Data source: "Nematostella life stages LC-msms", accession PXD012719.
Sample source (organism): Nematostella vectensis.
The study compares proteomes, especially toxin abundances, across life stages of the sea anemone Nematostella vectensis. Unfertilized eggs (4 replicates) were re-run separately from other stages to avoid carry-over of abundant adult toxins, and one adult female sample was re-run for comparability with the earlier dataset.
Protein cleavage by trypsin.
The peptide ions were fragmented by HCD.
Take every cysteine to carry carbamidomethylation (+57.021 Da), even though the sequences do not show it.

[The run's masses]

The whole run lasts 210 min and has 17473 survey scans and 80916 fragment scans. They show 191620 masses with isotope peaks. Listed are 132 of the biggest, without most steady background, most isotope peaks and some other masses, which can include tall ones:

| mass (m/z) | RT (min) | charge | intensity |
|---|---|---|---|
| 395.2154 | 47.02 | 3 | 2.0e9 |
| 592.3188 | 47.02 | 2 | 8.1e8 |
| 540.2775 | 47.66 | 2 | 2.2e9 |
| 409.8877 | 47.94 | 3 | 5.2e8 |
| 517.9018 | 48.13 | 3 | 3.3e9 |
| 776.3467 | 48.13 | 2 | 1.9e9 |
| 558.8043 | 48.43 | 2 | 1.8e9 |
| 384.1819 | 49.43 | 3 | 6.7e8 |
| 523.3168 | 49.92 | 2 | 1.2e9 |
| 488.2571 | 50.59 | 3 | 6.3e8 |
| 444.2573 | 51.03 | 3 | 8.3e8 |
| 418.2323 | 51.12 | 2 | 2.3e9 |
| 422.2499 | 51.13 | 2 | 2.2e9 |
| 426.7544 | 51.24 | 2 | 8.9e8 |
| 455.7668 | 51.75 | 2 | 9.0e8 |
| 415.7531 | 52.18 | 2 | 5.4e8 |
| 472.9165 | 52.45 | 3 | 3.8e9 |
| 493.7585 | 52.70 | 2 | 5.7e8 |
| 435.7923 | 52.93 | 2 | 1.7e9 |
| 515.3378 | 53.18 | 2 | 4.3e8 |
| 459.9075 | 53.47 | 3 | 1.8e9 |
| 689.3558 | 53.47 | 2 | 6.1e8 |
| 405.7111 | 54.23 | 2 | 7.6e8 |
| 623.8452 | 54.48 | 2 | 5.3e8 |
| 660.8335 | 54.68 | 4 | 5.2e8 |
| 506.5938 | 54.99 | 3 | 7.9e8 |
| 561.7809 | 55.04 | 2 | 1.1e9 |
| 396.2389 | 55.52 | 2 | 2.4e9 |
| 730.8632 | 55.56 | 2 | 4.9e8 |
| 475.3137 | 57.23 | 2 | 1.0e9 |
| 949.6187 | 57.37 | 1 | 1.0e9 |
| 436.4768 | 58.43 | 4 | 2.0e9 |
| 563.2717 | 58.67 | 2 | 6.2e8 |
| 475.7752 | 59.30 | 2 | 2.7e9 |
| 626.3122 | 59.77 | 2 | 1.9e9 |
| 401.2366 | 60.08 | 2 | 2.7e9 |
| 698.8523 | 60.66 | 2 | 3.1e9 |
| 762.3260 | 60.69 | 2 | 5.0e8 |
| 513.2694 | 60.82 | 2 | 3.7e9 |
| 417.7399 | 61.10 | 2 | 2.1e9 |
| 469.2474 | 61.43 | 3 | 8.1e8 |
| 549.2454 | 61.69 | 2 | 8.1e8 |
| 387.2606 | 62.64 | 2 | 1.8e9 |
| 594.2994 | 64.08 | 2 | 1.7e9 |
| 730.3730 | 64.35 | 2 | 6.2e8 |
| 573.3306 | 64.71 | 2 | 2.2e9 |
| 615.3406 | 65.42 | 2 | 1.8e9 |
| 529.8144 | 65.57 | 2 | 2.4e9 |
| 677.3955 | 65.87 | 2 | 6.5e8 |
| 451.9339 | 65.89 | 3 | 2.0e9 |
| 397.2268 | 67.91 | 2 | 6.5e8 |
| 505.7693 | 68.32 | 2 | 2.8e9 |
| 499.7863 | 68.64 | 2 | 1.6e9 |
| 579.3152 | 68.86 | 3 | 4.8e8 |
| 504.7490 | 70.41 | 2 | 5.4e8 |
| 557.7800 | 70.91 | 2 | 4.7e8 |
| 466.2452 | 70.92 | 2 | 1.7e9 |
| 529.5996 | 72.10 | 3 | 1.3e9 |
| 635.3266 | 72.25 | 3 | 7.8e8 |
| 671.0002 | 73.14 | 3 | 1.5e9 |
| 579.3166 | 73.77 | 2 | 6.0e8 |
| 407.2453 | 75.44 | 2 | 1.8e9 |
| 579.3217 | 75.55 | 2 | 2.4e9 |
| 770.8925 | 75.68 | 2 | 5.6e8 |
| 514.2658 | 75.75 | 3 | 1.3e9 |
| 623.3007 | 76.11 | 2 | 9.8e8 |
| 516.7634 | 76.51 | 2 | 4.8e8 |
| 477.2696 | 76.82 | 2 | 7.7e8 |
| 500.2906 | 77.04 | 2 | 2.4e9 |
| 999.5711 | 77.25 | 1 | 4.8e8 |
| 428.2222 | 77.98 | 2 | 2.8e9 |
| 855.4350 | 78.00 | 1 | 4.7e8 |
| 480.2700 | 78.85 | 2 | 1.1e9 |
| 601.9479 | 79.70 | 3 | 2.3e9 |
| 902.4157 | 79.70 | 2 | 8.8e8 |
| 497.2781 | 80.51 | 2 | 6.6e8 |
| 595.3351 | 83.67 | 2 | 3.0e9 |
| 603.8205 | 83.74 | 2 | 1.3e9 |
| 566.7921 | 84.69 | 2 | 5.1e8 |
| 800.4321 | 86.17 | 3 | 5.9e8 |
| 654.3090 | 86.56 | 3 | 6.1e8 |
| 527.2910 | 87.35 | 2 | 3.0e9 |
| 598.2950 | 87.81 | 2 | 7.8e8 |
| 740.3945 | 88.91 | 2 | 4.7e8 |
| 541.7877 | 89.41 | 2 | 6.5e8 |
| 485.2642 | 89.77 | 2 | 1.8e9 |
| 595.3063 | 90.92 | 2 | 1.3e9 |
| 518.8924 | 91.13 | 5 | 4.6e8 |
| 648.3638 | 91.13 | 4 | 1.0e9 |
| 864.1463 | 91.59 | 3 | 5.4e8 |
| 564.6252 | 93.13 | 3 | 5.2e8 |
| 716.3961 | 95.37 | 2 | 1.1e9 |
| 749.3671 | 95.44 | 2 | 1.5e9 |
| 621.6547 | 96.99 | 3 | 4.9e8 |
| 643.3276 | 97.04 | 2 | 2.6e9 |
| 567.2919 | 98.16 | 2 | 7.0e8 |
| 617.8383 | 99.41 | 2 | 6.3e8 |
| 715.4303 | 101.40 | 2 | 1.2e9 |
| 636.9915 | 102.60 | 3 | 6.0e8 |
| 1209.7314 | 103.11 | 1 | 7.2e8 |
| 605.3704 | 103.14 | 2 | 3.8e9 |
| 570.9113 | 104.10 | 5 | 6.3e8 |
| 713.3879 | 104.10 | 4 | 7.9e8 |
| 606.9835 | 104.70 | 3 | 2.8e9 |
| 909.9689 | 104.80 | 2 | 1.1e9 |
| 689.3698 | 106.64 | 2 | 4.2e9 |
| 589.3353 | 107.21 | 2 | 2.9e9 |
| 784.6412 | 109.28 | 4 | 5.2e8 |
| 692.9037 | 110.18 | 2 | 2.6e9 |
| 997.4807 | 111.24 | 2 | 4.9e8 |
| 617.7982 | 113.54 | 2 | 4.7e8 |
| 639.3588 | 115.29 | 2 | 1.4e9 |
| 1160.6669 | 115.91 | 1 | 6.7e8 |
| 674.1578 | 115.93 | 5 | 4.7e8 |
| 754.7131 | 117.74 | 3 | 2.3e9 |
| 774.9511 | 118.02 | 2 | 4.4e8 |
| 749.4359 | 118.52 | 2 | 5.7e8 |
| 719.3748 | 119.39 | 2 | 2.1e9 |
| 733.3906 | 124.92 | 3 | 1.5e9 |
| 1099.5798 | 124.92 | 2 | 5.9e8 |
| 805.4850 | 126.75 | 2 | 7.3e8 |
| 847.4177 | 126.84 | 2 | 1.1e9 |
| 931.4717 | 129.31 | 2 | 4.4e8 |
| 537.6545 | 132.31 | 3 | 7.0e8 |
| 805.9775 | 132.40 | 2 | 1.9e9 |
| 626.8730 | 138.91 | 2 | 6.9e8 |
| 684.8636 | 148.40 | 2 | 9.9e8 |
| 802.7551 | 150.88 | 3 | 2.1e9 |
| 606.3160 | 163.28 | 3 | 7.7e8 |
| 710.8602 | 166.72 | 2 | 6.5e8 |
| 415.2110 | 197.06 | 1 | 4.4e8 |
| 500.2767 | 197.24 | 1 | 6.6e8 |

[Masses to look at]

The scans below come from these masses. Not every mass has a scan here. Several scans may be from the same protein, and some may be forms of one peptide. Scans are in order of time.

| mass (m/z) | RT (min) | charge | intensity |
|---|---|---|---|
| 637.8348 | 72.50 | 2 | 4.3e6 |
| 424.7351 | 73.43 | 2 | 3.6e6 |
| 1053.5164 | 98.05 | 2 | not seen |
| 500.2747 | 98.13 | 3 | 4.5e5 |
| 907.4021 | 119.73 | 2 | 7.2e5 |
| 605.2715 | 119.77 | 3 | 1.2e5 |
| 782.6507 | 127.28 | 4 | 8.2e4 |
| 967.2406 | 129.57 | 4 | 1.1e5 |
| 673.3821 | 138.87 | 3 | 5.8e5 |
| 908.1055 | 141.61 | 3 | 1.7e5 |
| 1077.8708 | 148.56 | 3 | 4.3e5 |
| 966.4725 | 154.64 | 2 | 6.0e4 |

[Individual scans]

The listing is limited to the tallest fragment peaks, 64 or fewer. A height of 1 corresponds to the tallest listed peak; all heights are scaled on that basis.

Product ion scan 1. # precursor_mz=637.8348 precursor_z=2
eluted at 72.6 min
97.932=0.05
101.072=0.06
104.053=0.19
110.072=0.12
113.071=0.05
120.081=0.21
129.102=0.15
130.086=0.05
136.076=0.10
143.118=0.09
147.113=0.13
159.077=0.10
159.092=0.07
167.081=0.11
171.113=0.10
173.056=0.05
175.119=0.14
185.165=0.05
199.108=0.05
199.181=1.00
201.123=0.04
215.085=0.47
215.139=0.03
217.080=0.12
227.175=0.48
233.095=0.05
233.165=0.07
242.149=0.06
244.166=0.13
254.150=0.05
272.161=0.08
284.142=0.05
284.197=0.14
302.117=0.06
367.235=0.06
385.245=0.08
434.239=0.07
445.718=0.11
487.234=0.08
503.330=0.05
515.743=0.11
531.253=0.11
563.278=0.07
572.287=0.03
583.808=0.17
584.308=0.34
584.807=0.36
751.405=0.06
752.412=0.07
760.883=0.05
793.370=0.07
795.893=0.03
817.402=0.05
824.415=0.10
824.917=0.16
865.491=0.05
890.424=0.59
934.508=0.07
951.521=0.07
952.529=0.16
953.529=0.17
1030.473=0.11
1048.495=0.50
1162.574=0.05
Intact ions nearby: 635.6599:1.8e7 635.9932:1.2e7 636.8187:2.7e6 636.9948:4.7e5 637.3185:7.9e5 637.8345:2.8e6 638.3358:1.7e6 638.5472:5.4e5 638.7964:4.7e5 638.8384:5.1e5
Annotation: 199.181 a2, 890.424 y7, 1048.495 y9, 227.175 b2, 129.102 y1-H2O, 284.197 b3, 147.113 y1, 445.718 y7(2+), 515.743 y9-H2O(2+), 159.077 int(GT), 171.113 int(LG), 143.118 int(LG-CO), 385.245 b4, 272.161 int(LGT), 487.234 y8-H2O(2+), 793.370 y6, 563.278 y4, 434.239 y3, 159.092 immonium W, 367.235 b4-H2O, 199.108 int(TP), 254.150 int(LGT-H2O), 130.086 y1-NH3, 572.287 y10-H2O(2+)
Likeliest peptide: ILGTPTEETWK [0.99]

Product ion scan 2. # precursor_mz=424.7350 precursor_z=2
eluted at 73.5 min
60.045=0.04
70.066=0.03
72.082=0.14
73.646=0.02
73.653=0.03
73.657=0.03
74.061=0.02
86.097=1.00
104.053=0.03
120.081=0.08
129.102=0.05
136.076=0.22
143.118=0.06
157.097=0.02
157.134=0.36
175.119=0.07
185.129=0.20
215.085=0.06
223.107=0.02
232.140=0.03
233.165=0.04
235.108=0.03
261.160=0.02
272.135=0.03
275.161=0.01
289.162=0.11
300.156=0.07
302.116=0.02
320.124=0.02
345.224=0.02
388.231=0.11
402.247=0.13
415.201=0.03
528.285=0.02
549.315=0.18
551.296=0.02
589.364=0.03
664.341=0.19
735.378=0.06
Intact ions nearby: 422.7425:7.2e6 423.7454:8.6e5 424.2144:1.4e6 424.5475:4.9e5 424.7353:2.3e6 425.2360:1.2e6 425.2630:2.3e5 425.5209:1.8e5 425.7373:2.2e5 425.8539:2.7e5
Annotation: 86.097 immonium L/I, 157.134 a2, 185.129 b2, 664.341 y6, 549.315 y5, 402.247 y4, 120.081 immonium F, 300.156 b3, 175.119 y1, 735.378 y7, 232.140 y2, 320.124 int(DFG), 345.224 y3, 275.161 y5(2+)
Likeliest peptide: LADFGLGR [0.99]

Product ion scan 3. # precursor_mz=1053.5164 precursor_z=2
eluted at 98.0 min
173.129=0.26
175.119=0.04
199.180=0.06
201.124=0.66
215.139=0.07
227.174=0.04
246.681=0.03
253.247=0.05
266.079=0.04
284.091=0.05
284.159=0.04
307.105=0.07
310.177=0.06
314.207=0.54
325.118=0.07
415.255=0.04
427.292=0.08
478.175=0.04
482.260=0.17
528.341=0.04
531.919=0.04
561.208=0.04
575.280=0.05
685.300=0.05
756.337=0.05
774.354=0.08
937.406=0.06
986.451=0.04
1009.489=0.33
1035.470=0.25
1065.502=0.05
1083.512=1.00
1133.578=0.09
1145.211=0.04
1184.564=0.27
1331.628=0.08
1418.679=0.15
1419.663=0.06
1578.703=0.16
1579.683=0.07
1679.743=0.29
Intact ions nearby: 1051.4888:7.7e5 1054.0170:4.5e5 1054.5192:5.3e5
Annotation: 1083.512 y10, 201.124 b2, 314.207 b3, 1679.743 y15, 1184.564 y11, 173.129 a2, 482.260 y4, 1578.703 y14, 1418.679 y13, 1331.628 y12, 427.292 b4, 215.139 int(IT), 199.180 int(II-CO), 310.177 y2, 1065.502 y10-H2O, 986.451 y9, 528.341 b5, 227.174 int(II)
Likeliest peptide: TVIITCSFTPGSCSLTAYK [0.99]

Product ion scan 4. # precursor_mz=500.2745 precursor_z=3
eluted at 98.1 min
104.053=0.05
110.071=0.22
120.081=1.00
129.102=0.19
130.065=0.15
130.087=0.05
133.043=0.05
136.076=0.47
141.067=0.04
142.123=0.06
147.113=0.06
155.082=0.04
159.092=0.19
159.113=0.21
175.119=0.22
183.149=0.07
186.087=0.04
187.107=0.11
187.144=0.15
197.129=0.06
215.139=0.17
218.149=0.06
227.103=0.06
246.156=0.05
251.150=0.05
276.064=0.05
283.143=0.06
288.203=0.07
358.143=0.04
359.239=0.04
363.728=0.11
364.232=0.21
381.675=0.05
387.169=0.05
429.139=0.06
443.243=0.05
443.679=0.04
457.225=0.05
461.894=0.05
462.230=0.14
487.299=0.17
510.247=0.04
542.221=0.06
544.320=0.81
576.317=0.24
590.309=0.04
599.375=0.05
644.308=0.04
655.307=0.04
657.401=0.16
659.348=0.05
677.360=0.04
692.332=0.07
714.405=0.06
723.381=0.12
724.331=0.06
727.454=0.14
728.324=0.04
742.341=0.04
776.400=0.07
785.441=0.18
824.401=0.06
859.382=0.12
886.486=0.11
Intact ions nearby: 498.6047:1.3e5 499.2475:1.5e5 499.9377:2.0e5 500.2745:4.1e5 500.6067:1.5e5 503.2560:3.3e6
Annotation: 544.320 y6, 175.119 y1, 110.071 immonium H, 364.232 int(HLL), 487.299 y5, 657.401 y7, 429.139 b3, 542.221 b4, 724.331 b6-H2O, 104.053 immonium M, 133.043 immonium C(cam), 246.156 y2, 655.307 b5, 186.087 int(GGA), 742.341 b6, 359.239 y3
Likeliest peptide: MCHLLSVIGGALAR selected as M+1 [0.99]

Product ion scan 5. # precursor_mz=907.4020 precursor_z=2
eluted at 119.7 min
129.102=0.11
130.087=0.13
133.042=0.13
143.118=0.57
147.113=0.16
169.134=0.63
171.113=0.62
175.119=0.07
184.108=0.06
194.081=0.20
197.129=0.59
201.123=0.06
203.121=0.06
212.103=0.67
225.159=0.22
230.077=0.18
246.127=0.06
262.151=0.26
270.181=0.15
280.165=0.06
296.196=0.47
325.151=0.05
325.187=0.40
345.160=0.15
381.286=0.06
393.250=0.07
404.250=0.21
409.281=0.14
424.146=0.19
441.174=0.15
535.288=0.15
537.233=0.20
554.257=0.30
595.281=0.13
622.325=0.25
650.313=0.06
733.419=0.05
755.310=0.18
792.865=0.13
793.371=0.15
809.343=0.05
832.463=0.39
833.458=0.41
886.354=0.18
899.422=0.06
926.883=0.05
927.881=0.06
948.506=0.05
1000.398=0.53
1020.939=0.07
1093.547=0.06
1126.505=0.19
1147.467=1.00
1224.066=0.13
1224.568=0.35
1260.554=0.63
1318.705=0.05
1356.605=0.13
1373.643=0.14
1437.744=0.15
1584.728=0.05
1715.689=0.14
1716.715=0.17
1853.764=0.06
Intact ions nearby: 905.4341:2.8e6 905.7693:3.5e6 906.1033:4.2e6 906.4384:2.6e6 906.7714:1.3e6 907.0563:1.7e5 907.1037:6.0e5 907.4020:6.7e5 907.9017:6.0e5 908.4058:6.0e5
Annotation: 1147.467 y9, 1260.554 y10, 1000.398 y8, 325.187 int(PNL), 554.257 b5, 262.151 y2, 537.233 b5-NH3, 424.146 b4-NH3, 886.354 y7, 755.310 y6, 230.077 b2, 441.174 b4, 793.371 y13(2+) 13C, 1373.643 y11, 792.865 y13(2+), 1356.605 y11-NH3, 133.042 immonium C(cam), 595.281 y5, 175.119 y1, 650.313 b6-NH3, 1584.728 y13
Likeliest peptide: DNPNLLFNMCGFESR [0.99]

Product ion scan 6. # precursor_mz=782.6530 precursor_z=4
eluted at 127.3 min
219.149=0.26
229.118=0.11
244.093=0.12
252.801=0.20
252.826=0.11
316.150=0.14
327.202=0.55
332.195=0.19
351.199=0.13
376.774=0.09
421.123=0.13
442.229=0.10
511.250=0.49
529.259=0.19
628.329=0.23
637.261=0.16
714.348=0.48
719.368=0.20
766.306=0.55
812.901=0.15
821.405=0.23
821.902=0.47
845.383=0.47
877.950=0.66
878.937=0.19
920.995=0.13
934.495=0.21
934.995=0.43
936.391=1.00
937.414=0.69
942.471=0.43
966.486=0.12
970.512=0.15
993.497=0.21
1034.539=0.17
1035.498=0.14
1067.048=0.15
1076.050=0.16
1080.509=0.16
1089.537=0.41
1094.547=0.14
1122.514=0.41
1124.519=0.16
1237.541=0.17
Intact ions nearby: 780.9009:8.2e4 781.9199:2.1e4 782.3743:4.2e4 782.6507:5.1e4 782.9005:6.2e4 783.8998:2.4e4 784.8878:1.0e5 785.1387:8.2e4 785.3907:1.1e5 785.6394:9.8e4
Annotation: 877.950 b15(2+), 714.348 y6, 845.383 y7, 821.902 b14(2+) 13C, 934.995 b16(2+) 13C, 821.405 b14(2+), 934.495 b16(2+), 1034.539 b18(2+), 1076.050 b19-H2O(2+), 812.901 b14-NH3(2+), 351.199 y3
Likeliest peptide: QLFRPVAMSRPDNELIAETIMFSEGFK selected as M+1 [0.90]

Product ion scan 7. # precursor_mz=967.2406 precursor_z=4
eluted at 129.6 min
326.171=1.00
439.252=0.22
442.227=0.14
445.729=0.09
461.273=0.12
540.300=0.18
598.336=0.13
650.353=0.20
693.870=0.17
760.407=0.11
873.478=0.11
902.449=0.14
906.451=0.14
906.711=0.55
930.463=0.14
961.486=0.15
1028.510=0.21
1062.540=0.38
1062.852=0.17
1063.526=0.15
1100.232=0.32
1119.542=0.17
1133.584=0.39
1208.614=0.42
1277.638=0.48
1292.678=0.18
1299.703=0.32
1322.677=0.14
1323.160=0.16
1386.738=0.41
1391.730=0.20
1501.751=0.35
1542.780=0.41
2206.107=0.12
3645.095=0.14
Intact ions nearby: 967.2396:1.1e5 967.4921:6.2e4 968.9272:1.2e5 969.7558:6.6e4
Annotation: 326.171 int(PEV), 906.711 y32(4+), 1208.614 y32(3+), 1542.780 y27(2+), 1386.738 y12, 1062.540 y28(3+), 1501.751 y13, 1299.703 y11, 1100.232 y29(3+), 650.353 y11(2+), 693.870 y12(2+), 1323.160 y23(2+), 598.336 y5, 461.273 y4
Likeliest peptide: LQPEVITPDNLHQN[+0.9840]VFVSSMLDSPINTLYHSVQK selected as M+1 [0.50] / LQPEVITPDN[+0.9840]LHQNVFVSSMLDSPINTLYHSVQK selected as M+1 [0.20] / LQPEVITPDNLHQ[+0.9840]NVFVSSMLDSPINTLYHSVQK selected as M+1 [0.10] / none of these [0.20]

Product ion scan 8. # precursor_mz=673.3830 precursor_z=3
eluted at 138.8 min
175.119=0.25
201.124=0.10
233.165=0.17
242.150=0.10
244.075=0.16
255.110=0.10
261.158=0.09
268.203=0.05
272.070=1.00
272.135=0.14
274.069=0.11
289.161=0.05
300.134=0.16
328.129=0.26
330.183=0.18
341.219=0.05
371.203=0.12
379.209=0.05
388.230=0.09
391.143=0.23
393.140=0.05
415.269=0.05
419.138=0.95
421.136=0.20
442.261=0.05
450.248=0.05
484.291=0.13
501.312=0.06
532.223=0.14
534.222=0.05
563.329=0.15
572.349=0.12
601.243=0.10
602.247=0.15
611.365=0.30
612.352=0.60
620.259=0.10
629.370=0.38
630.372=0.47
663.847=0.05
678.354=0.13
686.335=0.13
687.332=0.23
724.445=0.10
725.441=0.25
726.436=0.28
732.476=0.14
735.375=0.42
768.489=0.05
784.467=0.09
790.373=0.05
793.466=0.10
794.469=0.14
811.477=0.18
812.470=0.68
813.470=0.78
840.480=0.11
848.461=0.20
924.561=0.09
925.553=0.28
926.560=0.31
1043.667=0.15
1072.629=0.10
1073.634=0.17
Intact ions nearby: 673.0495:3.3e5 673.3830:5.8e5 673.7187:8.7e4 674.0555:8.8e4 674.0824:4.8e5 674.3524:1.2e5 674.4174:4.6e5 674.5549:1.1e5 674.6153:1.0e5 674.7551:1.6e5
Annotation: 735.375 y7, 175.119 y1, 848.461 y8, 563.329 y5, 678.354 y6, 379.209 y3, 450.248 y4
Likeliest peptide: VKEVLVTAESLLGDLAGFR selected as M+1 [0.90]

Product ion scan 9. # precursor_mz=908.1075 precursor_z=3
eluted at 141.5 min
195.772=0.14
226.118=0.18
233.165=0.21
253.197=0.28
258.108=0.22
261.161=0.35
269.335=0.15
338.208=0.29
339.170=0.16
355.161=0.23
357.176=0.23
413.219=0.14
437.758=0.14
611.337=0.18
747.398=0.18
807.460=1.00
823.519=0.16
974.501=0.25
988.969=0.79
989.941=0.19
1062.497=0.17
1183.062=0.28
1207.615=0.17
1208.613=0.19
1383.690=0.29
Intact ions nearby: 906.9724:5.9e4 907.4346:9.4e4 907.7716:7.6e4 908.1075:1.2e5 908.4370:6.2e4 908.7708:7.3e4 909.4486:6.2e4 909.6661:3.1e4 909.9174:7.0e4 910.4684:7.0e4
Annotation: 807.460 y6, 355.161 int(PQE), 357.176 b3, 258.108 b2, 611.337 y4
Likeliest peptide: QEVPQEWTSIWEGPMDPVHWLR selected as M+2 [0.60] / none of these [0.40]

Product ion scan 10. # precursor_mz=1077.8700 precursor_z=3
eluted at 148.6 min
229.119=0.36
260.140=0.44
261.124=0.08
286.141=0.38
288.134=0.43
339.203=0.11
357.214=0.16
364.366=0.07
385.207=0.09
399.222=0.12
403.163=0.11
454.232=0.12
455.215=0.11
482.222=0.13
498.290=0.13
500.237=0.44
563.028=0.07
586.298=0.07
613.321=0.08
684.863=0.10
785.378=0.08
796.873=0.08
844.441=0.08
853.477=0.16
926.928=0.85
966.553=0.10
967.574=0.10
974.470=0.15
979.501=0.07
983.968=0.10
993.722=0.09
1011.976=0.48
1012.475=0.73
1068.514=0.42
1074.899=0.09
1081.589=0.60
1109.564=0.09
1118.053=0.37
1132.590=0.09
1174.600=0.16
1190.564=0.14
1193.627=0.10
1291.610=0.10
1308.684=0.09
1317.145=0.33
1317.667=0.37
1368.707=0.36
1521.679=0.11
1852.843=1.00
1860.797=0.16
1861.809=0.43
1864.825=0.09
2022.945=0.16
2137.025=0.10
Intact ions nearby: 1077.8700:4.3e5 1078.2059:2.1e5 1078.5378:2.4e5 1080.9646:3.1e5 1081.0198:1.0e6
Annotation: 1852.843 y15, 926.928 y15(2+), 1012.475 y17(2+) 13C, 1011.976 y17(2+), 500.237 b5, 1068.514 y18(2+), 286.141 b3, 1118.053 y19(2+), 229.119 b2, 1317.145 y23(2+), 357.214 a4, 2022.945 y17, 1174.600 y20(2+), 974.470 y7, 1190.564 y9, 482.222 b5-H2O, 399.222 int(GDLI), 1521.679 y12, 385.207 b4, 796.873 y13(2+), 261.124 int(PY), 979.501 b10-H2O, 586.298 y4
Likeliest peptide: VEGVDVGDLIVLGLPYATTESEMKEYFTR [0.90]

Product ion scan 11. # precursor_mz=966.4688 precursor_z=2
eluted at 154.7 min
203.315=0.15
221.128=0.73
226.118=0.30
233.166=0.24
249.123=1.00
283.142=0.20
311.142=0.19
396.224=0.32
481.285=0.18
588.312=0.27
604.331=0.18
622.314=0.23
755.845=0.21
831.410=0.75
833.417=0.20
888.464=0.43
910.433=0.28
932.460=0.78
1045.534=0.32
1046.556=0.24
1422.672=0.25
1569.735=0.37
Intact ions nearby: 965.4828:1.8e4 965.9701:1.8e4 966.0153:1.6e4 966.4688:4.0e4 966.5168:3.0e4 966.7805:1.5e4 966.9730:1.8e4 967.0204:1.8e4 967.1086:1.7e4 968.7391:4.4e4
Annotation: 249.123 b2, 932.460 y8, 831.410 y7, 221.128 a2, 1569.735 y13, 1045.534 y9, 588.312 y5, 1422.672 y12
Likeliest peptide: TFLFDDFLTGWGENLR selected as M+1 [0.90]

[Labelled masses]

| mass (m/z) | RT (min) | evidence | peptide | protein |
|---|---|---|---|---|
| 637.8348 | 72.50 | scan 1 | ILGTPTEETWK | Protein kinase domain-containing protein (A7RXS1) |
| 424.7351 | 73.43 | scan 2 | LADFGLGR | Protein kinase domain-containing protein (A7RXS1) |
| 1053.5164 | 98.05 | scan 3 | TVIITCSFTPGSCSLTAYK | MPN domain-containing protein (A7S335) |
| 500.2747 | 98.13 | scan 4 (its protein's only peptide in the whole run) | MCHLLSVIGGALAR selected as M+1 | Cytoplasmic dynein 2 heavy chain 1 (A7SBE7) (rests on one peptide) |
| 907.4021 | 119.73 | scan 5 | DNPNLLFNMCGFESR | MPN domain-containing protein (A7S335) |
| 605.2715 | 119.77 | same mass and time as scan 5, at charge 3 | DNPNLLFNMCGFESR | MPN domain-containing protein (A7S335) |
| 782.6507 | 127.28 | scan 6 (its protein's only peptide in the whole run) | QLFRPVAMSRPDNELIAETIMFSEGFK selected as M+1 | Cytoplasmic dynein 2 heavy chain 1 (A7SBE7) (rests on one peptide) |
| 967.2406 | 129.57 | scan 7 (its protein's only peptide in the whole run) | LQPEVITPDNLHQN[+0.9840]VFVSSMLDSPINTLYHSVQK selected as M+1 (uncertain) | Cytoplasmic dynein 2 heavy chain 1 (A7SBE7) (rests on one peptide) |
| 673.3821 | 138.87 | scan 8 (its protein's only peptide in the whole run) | VKEVLVTAESLLGDLAGFR selected as M+1 | Cytoplasmic dynein 2 heavy chain 1 (A7SBE7) (rests on one peptide) |
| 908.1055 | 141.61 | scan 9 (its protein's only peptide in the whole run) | QEVPQEWTSIWEGPMDPVHWLR selected as M+2 (uncertain) | Cytoplasmic dynein 2 heavy chain 1 (A7SBE7), if the peptide is right (rests on one peptide) |
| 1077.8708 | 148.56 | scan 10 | VEGVDVGDLIVLGLPYATTESEMKEYFTR | RRM domain-containing protein (A7RU25) |
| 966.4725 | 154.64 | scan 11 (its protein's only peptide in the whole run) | TFLFDDFLTGWGENLR selected as M+1 | Cytoplasmic dynein 2 heavy chain 1 (A7SBE7) (rests on one peptide) |

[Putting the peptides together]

- Scans 1 and 2: 2 peptides of Protein kinase domain-containing protein (NEMVEDRAFT_v1g228964, A7RXS1). These scans cover residues 143-150 and 218-228 of its 307 residues.
- Scans 3 and 5: 2 peptides of MPN domain-containing protein (NEMVEDRAFT_v1g185061, A7S335). These scans cover residues 1120-1134 and 2150-2168 of its 2274 residues.
- Scans 4, 6, 7, 8 and 11: 5 peptides of Cytoplasmic dynein 2 heavy chain 1 (NEMVEDRAFT_v1g244113, A7SBE7). These scans cover residues 83-116, 254-267, 504-522, 1165-1180 and 1817-1843 of its 4294 residues. Scan 9 may belong here too.